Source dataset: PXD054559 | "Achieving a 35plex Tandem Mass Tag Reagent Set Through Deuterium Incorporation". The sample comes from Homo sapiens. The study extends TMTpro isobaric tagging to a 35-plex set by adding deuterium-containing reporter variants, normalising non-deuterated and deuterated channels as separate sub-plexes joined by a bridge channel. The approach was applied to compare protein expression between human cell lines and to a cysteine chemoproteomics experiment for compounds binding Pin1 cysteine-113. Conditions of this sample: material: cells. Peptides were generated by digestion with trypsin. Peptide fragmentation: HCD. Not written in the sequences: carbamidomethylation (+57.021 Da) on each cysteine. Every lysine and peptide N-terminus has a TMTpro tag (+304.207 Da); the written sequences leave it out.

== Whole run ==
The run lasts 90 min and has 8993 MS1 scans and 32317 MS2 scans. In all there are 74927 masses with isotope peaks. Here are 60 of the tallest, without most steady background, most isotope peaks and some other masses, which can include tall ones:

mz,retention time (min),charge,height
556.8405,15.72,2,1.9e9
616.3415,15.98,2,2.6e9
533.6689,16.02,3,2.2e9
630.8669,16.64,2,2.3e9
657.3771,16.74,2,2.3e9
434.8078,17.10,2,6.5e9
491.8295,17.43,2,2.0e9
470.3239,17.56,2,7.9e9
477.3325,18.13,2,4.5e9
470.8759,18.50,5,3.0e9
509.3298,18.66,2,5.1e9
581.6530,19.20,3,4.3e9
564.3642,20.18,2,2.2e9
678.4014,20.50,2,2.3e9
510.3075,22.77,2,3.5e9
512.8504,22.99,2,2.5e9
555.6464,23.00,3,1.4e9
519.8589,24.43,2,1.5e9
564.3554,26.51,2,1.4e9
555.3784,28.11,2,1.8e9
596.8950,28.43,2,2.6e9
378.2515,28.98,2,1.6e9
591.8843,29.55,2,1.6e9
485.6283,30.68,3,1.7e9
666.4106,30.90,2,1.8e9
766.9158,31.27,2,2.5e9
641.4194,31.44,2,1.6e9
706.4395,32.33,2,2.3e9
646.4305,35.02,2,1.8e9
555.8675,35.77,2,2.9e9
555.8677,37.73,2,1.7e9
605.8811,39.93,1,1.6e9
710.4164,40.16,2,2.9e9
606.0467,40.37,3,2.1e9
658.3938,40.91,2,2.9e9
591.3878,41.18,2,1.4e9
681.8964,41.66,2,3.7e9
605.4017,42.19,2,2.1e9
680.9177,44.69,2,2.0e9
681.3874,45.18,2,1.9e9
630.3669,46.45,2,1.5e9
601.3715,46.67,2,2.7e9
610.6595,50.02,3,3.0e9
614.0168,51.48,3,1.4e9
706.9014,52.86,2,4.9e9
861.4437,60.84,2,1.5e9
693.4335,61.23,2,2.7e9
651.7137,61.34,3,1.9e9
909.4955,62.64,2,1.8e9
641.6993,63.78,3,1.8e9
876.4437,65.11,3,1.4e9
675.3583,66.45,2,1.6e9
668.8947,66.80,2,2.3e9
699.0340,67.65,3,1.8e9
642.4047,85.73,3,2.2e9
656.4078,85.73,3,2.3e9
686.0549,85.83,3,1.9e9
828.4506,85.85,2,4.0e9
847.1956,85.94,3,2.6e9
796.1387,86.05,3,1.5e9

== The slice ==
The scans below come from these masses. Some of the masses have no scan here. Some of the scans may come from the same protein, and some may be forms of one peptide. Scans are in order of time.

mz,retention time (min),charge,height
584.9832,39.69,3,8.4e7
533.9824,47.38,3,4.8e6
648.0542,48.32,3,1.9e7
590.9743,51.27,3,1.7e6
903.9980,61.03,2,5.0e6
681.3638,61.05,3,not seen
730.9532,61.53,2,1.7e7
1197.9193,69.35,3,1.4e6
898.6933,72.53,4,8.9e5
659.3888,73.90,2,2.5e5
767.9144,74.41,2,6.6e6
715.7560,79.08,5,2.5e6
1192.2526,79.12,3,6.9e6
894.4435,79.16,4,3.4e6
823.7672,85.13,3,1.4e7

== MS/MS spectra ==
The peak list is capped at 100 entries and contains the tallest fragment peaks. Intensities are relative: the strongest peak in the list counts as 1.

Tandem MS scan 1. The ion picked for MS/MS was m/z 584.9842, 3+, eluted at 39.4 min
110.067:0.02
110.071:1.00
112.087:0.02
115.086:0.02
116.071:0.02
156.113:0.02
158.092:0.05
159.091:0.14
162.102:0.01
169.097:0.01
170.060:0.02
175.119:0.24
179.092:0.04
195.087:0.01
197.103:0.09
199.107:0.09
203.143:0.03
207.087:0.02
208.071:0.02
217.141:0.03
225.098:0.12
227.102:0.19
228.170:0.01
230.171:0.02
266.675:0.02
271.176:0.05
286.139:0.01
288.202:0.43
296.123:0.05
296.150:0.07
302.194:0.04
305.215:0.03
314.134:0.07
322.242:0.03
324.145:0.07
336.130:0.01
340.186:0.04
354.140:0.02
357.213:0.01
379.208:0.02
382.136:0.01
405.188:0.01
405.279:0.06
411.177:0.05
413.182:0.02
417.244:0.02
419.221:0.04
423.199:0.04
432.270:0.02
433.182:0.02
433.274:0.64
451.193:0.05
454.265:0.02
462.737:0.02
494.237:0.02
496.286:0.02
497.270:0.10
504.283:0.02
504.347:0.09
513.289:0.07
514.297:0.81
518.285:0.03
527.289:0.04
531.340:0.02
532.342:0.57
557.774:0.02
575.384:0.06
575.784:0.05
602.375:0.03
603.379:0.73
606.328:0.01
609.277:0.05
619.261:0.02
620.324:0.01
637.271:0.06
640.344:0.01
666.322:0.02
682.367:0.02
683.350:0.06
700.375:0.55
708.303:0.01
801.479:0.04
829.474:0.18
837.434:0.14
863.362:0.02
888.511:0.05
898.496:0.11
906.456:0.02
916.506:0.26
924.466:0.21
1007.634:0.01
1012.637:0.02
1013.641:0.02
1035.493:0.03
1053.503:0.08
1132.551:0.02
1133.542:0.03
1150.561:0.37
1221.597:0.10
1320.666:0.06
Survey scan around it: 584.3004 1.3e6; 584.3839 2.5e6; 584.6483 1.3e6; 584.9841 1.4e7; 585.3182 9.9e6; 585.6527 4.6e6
Interpreted peaks:
110.07  imm. H
112.09  imm. R-NH3
158.09  y1-NH3
159.09  imm. W
169.10  internal AP
175.12  y1
197.10  internal SH-CO
199.11  internal PE-CO
207.09  internal SH-H2O
225.10  internal SH
227.10  internal PE
271.18  y2-NH3
288.20  y2
296.12  internal PES-H2O
296.15  internal HW-CO
305.22  intact tag
314.13  internal PES
324.15  internal HW
336.13  internal ESH-H2O
340.19  internal PEL
354.14  internal ESH
405.28  a1
411.18  internal SHW
413.18  internal WPE
417.24  y3
419.22  y6 2+
433.27  b1
451.19  internal PESH
462.74  y7 2+
496.29  y4-H2O
497.27  y4-NH3
504.35  a2
514.30  y4
518.29  b7-H2O 2+
527.29  b7 2+
532.34  b2
575.38  a3
575.78  y9 2+
603.38  b3
620.32  b8 2+
637.27  internal PESHW
682.37  y5-H2O
683.35  y5-NH3
700.38  y5
801.48  a5
829.47  b5
837.43  y6
888.51  a6
898.50  b6-H2O
906.46  y7-H2O
916.51  b6
924.47  y7
1035.49  y8-H2O
1053.50  y8
1132.55  y9-H2O
1133.54  y9-NH3
1150.56  y9
1221.60  y10
1320.67  y11
Leading candidate: QVAPESHWPELR
Assignment confidence: almost certain

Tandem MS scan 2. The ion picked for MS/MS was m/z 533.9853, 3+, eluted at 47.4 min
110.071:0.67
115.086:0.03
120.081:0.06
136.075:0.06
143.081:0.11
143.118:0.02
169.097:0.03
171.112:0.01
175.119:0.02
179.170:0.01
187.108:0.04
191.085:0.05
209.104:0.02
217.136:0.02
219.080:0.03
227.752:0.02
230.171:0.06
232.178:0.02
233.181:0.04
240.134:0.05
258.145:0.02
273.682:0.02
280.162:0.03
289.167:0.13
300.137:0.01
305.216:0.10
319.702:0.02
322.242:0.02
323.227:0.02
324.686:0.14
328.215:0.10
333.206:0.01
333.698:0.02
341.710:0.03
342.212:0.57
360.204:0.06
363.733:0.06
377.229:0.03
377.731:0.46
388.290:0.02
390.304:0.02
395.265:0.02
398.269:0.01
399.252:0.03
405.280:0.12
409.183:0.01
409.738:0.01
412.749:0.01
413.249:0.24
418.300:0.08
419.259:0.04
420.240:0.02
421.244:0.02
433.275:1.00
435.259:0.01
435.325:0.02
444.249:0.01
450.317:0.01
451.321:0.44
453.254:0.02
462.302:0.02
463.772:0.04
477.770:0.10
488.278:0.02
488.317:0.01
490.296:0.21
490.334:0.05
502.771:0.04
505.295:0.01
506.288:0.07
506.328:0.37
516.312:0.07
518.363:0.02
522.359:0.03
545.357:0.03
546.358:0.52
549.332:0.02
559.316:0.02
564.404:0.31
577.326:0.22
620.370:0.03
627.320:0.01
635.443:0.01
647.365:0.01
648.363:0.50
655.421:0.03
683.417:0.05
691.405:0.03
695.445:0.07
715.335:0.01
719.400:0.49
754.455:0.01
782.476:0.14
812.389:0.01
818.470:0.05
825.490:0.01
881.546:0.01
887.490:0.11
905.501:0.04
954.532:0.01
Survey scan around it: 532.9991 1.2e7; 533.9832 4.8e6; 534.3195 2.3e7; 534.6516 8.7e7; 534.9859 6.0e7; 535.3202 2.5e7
Interpreted peaks:
240.13  internal AVS-H2O
258.15  internal AVS
305.22  intact tag
419.26  b1
451.32  y1
488.28  b2-H2O
506.29  b2
549.33  a3
559.32  b3-H2O
564.40  y2
577.33  b3
620.37  a4
648.36  b4
691.41  a5
695.45  y3
719.40  b5
782.48  y4
818.47  b6
881.55  y5
887.49  b7-H2O
905.50  b7
Leading candidate: NSAAAVSMLK
Assignment confidence: almost certain

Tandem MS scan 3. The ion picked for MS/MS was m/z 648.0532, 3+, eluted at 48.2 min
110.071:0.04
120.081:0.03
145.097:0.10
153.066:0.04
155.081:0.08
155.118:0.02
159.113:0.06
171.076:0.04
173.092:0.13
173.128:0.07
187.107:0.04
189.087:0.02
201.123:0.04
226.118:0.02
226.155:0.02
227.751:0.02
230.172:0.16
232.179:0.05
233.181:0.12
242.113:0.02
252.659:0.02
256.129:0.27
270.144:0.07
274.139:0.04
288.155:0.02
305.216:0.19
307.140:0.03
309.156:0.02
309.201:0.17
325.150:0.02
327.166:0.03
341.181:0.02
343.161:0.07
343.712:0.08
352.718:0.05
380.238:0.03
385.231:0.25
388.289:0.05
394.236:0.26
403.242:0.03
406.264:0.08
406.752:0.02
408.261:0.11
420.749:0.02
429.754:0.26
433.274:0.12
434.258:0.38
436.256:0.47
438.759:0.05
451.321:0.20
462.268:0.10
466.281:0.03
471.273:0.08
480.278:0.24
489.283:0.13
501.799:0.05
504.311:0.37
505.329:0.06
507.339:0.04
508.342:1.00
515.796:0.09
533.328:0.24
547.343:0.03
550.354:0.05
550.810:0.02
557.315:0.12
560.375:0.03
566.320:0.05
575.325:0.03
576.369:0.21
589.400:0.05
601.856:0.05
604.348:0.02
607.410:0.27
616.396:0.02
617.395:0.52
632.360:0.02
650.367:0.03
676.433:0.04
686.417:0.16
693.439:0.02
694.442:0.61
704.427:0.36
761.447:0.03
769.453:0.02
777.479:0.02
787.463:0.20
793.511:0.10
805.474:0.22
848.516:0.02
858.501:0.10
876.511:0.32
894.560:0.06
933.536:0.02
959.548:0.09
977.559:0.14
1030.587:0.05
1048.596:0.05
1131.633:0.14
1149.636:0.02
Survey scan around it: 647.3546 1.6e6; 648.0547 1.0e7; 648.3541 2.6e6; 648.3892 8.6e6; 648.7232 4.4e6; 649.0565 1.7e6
Interpreted peaks:
145.10  internal TA-CO
155.08  internal TA-H2O
159.11  internal VS-CO
171.08  internal ST-H2O
173.09  internal TA
173.13  internal LS-CO
187.11  internal VS
189.09  internal ST
201.12  internal LS
256.13  internal TAT-H2O
270.14  internal TVS-H2O
274.14  internal TAT
288.16  internal TVS
305.22  intact tag
433.27  b1
451.32  y1
504.31  b2
508.34  y2
589.40  a3
607.41  y3
617.40  b3
676.43  y4-H2O
686.42  b4-H2O
694.44  y4
704.43  b4
777.48  a5
787.46  b5-H2O
793.51  y5
805.47  b5
848.52  a6
858.50  b6-H2O
876.51  b6
894.56  y6
959.55  b7-H2O
977.56  b7
1030.59  b8-H2O
1048.60  b8
1131.63  b9-H2O
1149.64  b9
Leading candidate: QALSTATATVSVGK
Assignment confidence: almost certain

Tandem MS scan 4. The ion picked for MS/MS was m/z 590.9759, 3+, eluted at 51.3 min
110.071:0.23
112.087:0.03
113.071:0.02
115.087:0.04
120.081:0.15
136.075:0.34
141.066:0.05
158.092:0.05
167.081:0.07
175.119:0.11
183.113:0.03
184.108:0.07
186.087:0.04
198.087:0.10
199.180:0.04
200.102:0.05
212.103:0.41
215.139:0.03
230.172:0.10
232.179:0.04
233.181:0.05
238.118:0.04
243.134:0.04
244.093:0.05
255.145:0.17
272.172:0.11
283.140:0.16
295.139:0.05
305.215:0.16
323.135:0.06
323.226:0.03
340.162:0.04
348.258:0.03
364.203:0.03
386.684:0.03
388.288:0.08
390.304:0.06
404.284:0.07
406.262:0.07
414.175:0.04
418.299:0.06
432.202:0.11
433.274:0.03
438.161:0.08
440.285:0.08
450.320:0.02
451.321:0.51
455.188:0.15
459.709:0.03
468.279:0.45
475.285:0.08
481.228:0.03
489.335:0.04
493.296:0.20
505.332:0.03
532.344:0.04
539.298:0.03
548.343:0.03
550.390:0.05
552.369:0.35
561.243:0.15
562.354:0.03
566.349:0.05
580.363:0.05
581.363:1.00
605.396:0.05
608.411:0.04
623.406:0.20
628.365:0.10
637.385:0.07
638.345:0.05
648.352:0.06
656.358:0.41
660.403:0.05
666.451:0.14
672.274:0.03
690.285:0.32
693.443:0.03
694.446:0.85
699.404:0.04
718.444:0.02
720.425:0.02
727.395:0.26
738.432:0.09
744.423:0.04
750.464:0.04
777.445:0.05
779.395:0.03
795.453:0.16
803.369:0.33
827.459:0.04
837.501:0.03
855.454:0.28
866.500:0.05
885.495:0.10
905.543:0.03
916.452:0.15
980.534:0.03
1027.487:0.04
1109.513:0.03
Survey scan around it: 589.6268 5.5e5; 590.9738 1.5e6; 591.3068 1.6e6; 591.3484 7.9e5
Interpreted peaks:
112.09  imm. R-NH3
136.08  imm. Y
158.09  y1-NH3
175.12  y1
255.15  y2-NH3
272.17  y2
305.22  intact tag
406.26  b1
432.20  y3
475.29  b2-H2O
493.30  b2
561.24  y4
628.37  a3
638.35  b3-H2O
656.36  b3
672.27  y5-H2O
690.29  y5
699.40  a4
727.40  b4
803.37  y6
827.46  a5
855.45  b5
916.45  y7
1027.49  y8-NH3
Leading candidate: TSYAQLLEECPR
Assignment confidence: highly likely

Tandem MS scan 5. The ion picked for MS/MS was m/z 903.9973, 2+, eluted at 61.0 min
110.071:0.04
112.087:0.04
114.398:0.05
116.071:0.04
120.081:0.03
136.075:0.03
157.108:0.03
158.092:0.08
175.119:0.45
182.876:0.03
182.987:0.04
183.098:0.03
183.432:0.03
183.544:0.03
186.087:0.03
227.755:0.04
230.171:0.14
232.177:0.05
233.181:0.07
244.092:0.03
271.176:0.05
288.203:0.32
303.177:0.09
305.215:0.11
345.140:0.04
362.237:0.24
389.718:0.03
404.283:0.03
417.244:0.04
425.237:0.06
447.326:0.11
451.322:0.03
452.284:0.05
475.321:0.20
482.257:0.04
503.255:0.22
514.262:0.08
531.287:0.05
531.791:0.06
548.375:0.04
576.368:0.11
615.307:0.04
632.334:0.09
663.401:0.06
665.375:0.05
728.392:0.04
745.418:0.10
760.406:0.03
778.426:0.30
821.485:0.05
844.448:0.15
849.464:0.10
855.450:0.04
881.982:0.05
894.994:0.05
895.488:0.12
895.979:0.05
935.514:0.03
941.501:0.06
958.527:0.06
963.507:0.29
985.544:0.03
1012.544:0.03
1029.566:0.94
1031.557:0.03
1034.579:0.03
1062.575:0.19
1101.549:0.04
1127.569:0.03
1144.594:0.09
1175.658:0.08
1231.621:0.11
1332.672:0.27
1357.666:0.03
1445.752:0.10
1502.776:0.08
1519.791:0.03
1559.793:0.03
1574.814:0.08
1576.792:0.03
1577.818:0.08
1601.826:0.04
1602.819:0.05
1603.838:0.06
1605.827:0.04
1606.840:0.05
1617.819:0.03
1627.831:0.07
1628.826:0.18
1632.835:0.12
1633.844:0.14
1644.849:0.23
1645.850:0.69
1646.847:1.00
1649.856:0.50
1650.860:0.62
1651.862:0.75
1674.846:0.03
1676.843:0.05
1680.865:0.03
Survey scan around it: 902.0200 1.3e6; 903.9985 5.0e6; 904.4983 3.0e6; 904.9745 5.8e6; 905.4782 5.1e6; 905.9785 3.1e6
Interpreted peaks:
112.09  imm. R-NH3
157.11  y1-H2O
158.09  y1-NH3
175.12  y1
186.09  internal AN
244.09  internal NE
271.18  y2-NH3
288.20  y2
305.22  intact tag
345.14  internal TNE
362.24  b1
417.24  y3
447.33  a2
475.32  b2
514.26  y4-NH3
531.29  y4
548.38  a3
576.37  b3
615.31  y5-NH3
632.33  y5
663.40  b4
728.39  y6-NH3
745.42  y6
778.43  b5
849.46  b6
894.99  precursor-H2O 2+
895.49  precursor-NH3 2+
935.51  a7
941.50  y8-NH3
958.53  y8
963.51  b7
1012.54  y9-NH3
1029.57  y9
1034.58  a8
1062.58  b8
1127.57  y10-NH3
1144.59  y10
1175.66  b9
1231.62  y11
1332.67  y12
1445.75  y13
1502.78  b12-NH3
1519.79  b12
Leading candidate: GITSDANVLTNELR
Assignment confidence: almost certain

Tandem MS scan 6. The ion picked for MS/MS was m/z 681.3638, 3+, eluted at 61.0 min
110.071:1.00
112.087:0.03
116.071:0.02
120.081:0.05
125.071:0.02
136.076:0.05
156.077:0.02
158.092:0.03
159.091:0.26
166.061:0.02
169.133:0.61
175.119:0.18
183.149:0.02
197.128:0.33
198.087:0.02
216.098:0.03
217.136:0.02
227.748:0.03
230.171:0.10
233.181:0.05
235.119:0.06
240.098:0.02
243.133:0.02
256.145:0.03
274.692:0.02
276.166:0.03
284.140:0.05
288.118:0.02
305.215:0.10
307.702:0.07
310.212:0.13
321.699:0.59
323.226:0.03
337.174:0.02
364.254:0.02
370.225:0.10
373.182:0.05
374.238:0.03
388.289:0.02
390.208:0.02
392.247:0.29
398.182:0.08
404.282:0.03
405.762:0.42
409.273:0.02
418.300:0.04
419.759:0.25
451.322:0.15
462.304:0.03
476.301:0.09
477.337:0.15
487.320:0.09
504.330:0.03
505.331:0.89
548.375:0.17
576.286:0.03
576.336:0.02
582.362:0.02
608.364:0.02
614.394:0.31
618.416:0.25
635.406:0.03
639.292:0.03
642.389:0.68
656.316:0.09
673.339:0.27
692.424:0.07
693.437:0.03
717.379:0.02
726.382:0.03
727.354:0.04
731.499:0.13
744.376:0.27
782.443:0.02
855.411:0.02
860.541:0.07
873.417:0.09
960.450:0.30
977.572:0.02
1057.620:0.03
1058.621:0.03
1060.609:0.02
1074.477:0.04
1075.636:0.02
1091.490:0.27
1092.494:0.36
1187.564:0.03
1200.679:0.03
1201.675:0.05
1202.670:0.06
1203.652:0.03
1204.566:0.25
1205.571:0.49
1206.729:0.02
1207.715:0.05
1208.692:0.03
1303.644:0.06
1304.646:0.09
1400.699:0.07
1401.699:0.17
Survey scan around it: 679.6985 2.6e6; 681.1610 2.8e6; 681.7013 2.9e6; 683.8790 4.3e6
Interpreted peaks:
110.07  imm. H
112.09  imm. R-NH3
158.09  y1-NH3
159.09  imm. W
169.13  internal PV-CO
175.12  y1
197.13  internal PV
198.09  internal NT-H2O
216.10  internal NT
235.12  internal HP
256.15  internal PW-CO
276.17  y2
284.14  internal PW
288.12  internal SEA
305.22  intact tag
310.21  internal PVL
321.70  b3 2+
337.17  y5 2+
364.25  a1
370.23  b4 2+
373.18  y3-NH3
390.21  y3
392.25  b1
398.18  internal PWN
419.76  b5 2+
476.30  b6 2+
477.34  a2
487.32  b2-H2O
505.33  b2
576.29  y4
576.34  b8-H2O 2+
614.39  a3
642.39  b3
656.32  y5-NH3
673.34  y5
727.35  y6-NH3
744.38  y6
855.41  y7-H2O
873.42  y7
960.45  y8
1074.48  y9-NH3
1091.49  y9
1092.49  y9 isotope
1187.56  y10-NH3
1204.57  y10
1303.64  y11
1304.65  y11 isotope
1400.70  y12
Leading candidate: SLHPVLMSEAPWNTR
Assignment confidence: almost certain

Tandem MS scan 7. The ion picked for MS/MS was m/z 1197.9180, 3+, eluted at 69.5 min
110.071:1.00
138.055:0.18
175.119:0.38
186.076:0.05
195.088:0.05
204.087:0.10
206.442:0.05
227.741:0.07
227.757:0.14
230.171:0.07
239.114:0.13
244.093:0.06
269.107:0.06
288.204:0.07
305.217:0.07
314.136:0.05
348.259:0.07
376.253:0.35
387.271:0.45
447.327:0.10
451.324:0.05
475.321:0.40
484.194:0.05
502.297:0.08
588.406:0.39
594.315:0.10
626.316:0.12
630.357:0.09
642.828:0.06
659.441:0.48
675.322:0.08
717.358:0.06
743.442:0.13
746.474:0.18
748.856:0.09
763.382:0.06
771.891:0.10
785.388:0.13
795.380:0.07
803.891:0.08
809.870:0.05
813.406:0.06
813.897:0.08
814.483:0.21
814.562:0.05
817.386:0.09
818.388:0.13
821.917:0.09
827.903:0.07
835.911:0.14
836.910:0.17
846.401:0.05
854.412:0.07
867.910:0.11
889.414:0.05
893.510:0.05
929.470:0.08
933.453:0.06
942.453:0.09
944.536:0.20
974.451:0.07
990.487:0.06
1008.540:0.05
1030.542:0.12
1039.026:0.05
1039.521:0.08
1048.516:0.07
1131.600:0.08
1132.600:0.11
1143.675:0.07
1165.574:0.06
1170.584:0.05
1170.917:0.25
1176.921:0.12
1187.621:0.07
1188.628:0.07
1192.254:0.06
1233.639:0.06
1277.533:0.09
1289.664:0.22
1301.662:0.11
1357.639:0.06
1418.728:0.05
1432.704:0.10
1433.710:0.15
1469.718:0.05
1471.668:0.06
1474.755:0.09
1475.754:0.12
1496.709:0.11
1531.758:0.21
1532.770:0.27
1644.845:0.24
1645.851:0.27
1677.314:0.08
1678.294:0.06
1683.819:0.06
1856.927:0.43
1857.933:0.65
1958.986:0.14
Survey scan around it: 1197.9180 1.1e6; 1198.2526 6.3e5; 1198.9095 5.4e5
Interpreted peaks:
110.07  imm. H
175.12  y1
239.11  internal HT
244.09  internal NE
269.11  internal MH
288.20  y2
305.22  intact tag
314.14  internal TPD
348.26  a1
376.25  b1
387.27  y3
447.33  a2
475.32  b2
502.30  y4
588.41  b3
630.36  y5
659.44  b4
743.44  y6
746.47  b5
814.48  y7
817.39  b12 2+
867.91  b13 2+
893.51  b6
929.47  y18 2+
944.54  b7-CH4SO
1008.54  b7
1030.54  y9
1039.52  y20-H2O 2+
1048.52  y20 2+
1131.60  y10
1132.60  y10 isotope
1187.62  b9-CH4SO
1188.63  b9-CH4SO isotope
1192.25  precursor-NH3 3+
1289.66  y12
1301.66  b10-CH4SO
1418.73  y13
1432.70  b11-CH4SO
1433.71  b11-CH4SO isotope
1475.75  y14
1496.71  b11
1532.77  y15
1645.85  y16
1857.93  y18
1958.99  y19
Leading candidate: AVLASM[Oxidation]DNENMHTPDIGGQ[Deamidated]GTTSEAIQDVIR
Assignment confidence: more likely than not
Other contenders: AVLASM[Oxidation]DNENMHTPDIGGQGTTSEAIQDVIR isolated at M+1 (less likely)
A deamidated peptide is hard to tell from a heavier isotope of the unmodified one.

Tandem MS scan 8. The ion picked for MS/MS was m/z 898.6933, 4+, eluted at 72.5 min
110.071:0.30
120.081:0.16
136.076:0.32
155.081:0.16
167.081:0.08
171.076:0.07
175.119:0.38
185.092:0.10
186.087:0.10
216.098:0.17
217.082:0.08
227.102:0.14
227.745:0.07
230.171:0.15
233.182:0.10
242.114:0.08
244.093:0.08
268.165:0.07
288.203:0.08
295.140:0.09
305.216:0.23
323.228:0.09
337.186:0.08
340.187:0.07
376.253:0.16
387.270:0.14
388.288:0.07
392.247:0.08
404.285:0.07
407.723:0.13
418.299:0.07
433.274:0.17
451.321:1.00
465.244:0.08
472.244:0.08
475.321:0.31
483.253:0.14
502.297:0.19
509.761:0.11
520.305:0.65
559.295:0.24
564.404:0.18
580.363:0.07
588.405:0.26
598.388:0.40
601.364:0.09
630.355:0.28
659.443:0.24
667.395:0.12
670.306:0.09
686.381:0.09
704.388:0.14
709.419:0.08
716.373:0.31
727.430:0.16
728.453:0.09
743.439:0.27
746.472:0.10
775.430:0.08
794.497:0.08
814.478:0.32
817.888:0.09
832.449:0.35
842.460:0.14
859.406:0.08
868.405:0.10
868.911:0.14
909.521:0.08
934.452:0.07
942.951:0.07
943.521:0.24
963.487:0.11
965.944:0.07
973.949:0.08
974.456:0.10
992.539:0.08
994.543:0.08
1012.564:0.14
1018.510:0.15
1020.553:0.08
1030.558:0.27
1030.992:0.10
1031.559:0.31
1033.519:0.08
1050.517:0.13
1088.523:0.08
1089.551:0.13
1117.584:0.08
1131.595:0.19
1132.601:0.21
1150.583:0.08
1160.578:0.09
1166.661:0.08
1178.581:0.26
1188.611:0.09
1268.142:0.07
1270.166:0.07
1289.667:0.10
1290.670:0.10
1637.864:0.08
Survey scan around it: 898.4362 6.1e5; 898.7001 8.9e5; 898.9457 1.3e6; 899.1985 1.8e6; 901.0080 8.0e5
Interpreted peaks:
110.07  imm. H
175.12  y1
288.20  y2
305.22  intact tag
376.25  b1
387.27  y3
475.32  b2
502.30  y4
588.41  b3
630.36  y5
659.44  b4
728.45  b5-H2O
743.44  y6
746.47  b5
814.48  y7
859.41  b13-NH3 2+
943.52  y8
973.95  b15 2+
974.46  b15 2+ isotope
992.54  b7
1030.56  y9
1031.56  y9 isotope
1089.55  b8-NH3
1131.60  y10
1132.60  y10 isotope
1289.67  y12
1290.67  y12 isotope
Leading candidate: AVLASMDNENM[Oxidation]HTPDIGGQGTTSEAIQDVIR isolated at M+1
Assignment confidence: more likely than not
Other contenders: AVLASMDNEN[Deamidated]M[Oxidation]HTPDIGGQGTTSEAIQDVIR (less likely); AVLASM[Oxidation]DNENMHTPDIGGQGTTSEAIQDVIR isolated at M+1 (less likely)

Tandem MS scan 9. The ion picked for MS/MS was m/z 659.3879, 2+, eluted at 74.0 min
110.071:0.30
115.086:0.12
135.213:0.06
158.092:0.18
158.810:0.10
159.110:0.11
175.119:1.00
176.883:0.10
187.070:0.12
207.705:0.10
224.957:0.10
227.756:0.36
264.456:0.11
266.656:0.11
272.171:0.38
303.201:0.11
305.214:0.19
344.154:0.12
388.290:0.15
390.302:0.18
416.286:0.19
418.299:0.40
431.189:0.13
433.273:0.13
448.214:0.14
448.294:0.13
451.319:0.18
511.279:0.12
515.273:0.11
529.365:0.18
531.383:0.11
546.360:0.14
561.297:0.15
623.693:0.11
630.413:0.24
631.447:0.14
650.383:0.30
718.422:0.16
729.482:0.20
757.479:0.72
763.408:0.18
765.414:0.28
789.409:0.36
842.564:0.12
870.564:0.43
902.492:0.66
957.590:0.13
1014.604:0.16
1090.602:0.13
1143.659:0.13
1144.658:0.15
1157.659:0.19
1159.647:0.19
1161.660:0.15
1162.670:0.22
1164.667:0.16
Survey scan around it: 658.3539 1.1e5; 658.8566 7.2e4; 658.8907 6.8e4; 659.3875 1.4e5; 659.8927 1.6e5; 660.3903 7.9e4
Interpreted peaks: none made
Leading candidate: not identified

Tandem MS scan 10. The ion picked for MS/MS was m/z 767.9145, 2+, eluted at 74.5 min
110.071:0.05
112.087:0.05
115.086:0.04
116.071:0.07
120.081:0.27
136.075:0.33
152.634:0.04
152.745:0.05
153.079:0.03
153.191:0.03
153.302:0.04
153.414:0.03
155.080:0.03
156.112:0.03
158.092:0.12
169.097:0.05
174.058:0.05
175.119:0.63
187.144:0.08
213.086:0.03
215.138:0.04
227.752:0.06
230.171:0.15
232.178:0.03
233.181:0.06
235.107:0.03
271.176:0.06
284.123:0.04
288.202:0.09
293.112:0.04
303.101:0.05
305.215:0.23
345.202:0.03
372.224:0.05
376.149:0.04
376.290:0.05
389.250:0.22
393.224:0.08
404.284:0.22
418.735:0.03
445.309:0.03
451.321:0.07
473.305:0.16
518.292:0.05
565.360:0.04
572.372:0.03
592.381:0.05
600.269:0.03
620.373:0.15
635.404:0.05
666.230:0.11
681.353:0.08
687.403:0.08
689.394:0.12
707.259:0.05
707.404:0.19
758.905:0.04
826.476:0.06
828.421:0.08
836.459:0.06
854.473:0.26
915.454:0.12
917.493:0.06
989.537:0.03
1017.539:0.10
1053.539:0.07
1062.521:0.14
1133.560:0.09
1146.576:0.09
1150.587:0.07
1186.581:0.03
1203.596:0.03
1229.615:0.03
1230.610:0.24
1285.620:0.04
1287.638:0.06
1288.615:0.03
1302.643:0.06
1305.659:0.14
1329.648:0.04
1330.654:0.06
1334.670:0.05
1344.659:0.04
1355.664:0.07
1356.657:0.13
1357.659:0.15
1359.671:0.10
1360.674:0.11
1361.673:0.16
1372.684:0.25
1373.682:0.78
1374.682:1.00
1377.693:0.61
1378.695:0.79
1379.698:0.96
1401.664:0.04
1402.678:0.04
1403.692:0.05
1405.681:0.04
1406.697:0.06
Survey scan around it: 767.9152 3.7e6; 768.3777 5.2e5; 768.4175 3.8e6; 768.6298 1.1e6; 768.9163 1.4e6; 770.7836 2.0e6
Interpreted peaks: none made
Leading candidate: unknown

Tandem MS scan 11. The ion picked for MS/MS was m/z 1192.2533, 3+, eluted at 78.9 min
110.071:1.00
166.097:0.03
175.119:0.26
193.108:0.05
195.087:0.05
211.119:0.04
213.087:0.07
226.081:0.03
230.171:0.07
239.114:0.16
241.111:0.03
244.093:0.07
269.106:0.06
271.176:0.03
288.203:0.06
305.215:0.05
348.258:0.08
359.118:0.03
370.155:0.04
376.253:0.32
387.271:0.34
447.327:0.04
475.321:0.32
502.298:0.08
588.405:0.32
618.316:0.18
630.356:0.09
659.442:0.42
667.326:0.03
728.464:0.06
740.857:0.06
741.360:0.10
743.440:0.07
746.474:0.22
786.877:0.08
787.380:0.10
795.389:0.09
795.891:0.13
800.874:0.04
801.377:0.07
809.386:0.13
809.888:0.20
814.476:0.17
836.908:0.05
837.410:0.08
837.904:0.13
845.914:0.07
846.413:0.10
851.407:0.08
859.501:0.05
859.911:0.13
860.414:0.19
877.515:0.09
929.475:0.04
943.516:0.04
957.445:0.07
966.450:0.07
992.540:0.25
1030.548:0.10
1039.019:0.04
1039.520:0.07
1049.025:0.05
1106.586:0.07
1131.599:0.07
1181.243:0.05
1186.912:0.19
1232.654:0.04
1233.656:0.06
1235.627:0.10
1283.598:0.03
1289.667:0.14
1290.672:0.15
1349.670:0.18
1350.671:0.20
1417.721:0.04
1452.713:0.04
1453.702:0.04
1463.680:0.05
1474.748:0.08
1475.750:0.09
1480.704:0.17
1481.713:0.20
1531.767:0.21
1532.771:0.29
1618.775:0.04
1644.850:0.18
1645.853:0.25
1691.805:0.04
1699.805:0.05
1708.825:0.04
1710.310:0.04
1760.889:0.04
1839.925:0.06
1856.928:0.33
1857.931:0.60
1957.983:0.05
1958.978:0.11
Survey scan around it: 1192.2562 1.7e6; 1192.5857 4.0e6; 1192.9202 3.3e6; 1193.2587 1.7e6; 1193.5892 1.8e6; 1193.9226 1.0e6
Interpreted peaks:
110.07  imm. H
175.12  y1
211.12  internal HT-CO
213.09  internal PD
226.08  internal NE-H2O
239.11  internal HT
241.11  internal MH-CO
244.09  internal NE
269.11  internal MH
271.18  y2-NH3
288.20  y2
305.22  intact tag
348.26  a1
359.12  internal DNE
370.16  internal MHT
376.25  b1
387.27  y3
447.33  a2
475.32  b2
502.30  y4
588.41  b3
630.36  y5
659.44  b4
728.46  b5-H2O
743.44  y6
746.47  b5
800.87  b12-NH3 2+
801.38  b12-NH3 2+ isotope
809.39  b12 2+
809.89  b12 2+ isotope
814.48  y7
851.41  b13-NH3 2+
859.50  b6-H2O
859.91  b13 2+
860.41  b13 2+ isotope
877.52  b6
943.52  y8
957.45  b15-NH3 2+
992.54  b7
1030.55  y9
1039.02  y20-H2O 2+
1039.52  y20-NH3 2+
1106.59  b8
1131.60  y10
1232.65  y11
1233.66  y11 isotope
1235.63  b9
1283.60  y24-NH3 2+
1289.67  y12
1290.67  y12 isotope
1349.67  b10
1350.67  b10 isotope
1417.72  y13
1452.71  a11
1463.68  b11-NH3
1474.75  y14
1475.75  y14 isotope
1480.70  b11
1481.71  b11 isotope
1531.77  y15
1532.77  y15 isotope
1644.85  y16
1645.85  y16 isotope
1691.81  b30-H2O 2+
1839.93  y18-NH3
1856.93  y18
1857.93  y18 isotope
1957.98  y19
1958.98  y19 isotope
Leading candidate: AVLASMDNENMHTPDIGGQGTTSEAIQDVIR
Assignment confidence: almost certain

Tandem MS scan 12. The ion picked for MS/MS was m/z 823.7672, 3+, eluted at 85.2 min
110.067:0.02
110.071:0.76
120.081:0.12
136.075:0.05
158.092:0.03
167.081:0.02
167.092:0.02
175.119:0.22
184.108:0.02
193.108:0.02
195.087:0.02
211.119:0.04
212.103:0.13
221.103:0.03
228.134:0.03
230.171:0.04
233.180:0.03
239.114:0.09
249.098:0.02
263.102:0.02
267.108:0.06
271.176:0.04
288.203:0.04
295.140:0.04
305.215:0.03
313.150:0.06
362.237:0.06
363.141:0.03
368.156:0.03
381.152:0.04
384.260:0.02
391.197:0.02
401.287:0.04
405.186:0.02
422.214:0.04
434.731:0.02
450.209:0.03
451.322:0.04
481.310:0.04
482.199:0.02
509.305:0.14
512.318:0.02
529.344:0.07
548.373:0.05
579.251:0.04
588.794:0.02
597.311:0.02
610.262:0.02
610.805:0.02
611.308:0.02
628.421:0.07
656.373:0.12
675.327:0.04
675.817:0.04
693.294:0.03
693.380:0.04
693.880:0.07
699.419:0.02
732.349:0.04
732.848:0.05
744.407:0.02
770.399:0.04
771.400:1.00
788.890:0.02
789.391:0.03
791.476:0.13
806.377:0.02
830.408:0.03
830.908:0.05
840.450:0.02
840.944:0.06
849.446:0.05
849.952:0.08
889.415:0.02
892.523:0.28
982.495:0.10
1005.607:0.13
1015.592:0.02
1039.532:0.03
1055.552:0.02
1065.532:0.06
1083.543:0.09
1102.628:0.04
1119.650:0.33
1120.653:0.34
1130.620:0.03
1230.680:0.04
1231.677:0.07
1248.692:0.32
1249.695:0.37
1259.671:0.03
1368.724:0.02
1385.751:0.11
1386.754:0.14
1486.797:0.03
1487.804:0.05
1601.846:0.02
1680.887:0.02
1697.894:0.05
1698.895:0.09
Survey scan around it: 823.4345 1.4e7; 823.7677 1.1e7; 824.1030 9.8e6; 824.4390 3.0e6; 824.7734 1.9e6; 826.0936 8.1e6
Interpreted peaks:
110.07  imm. H
120.08  imm. F
136.08  imm. Y
158.09  y1-NH3
175.12  y1
184.11  internal PN-CO
211.12  internal TH-CO
212.10  internal PN
221.10  internal TH-H2O
228.13  internal NL
239.11  internal TH
249.10  internal HE-H2O
263.10  internal FD
267.11  internal HE
271.18  y2-NH3
288.20  y2
295.14  internal PNT-H2O
305.22  intact tag
313.15  internal PNT
362.24  b1
363.14  internal HEN-H2O
368.16  internal THE
381.15  internal HEN
384.26  y3-NH3
391.20  internal YVQ
401.29  y3
450.21  internal PNTH
481.31  a2
482.20  internal NTHE
509.31  b2
512.32  y4-NH3
529.34  y4
579.25  internal PNTHE
610.81  b8 2+
611.31  b8 2+ isotope
656.37  b3
675.33  b9 2+
693.29  internal PNTHEN
693.38  y11 2+
693.88  y11 2+ isotope
732.35  b10 2+
732.85  b10 2+ isotope
771.40  b4
788.89  b11 2+
789.39  b11 2+ isotope
791.48  y6
830.41  b12-H2O 2+
830.91  b12-H2O 2+ isotope
840.45  y14-H2O 2+
840.94  y14-NH3 2+
849.45  y14 2+
849.95  y14 2+ isotope
892.52  y7
982.50  b6
1005.61  y8
1055.55  a7
1065.53  b7-H2O
1083.54  b7
1102.63  y9-NH3
1119.65  y9
1120.65  y9 isotope
1230.68  y10-H2O
1231.68  y10-NH3
1248.69  y10
1249.70  y10 isotope
1368.72  y11-NH3
1385.75  y11
1386.75  y11 isotope
1486.80  y12
1487.80  y12 isotope
1697.89  y14
1698.90  y14 isotope
Leading candidate: GFFDPNTHENLTYVQLLR isolated at M+1
Assignment confidence: highly likely

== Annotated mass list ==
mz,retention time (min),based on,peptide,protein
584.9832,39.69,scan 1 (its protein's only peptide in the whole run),QVAPESHWPELR,MVD (rests on one peptide)
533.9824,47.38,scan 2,NSAAAVSMLK,PSMA4
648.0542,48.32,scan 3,QALSTATATVSVGK,EPPK1
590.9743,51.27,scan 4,TSYAQLLEECPR,EPPK1
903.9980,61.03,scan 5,GITSDANVLTNELR,PSMA4
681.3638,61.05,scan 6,SLHPVLMSEAPWNTR,ACTL6A
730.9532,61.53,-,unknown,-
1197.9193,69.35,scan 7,AVLASM[Oxidation]DNENMHTPDIGGQ[Deamidated]GTTSEAIQDVIR (uncertain),IDH3G
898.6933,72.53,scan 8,AVLASMDNENM[Oxidation]HTPDIGGQGTTSEAIQDVIR isolated at M+1 (modification uncertain),IDH3G
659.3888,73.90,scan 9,unknown,-
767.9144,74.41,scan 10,unknown,-
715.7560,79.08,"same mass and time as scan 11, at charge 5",AVLASMDNENMHTPDIGGQGTTSEAIQDVIR,IDH3G
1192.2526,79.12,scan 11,AVLASMDNENMHTPDIGGQGTTSEAIQDVIR,IDH3G
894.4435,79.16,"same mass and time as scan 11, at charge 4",AVLASMDNENMHTPDIGGQGTTSEAIQDVIR,IDH3G
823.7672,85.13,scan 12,GFFDPNTHENLTYVQLLR isolated at M+1,EPPK1

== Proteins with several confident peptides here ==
- Scans 2 and 5: 2 peptides of Proteasome subunit alpha type-4 (PSMA4, P25789). These scans cover residues 78-91 and 167-176 of its 261 residues.
- Scans 3, 4 and 12: 3 peptides of Epiplakin (EPPK1, P58107). These scans cover residues 489-502, 1093-1104 and 2385-2402 of its 5088 residues.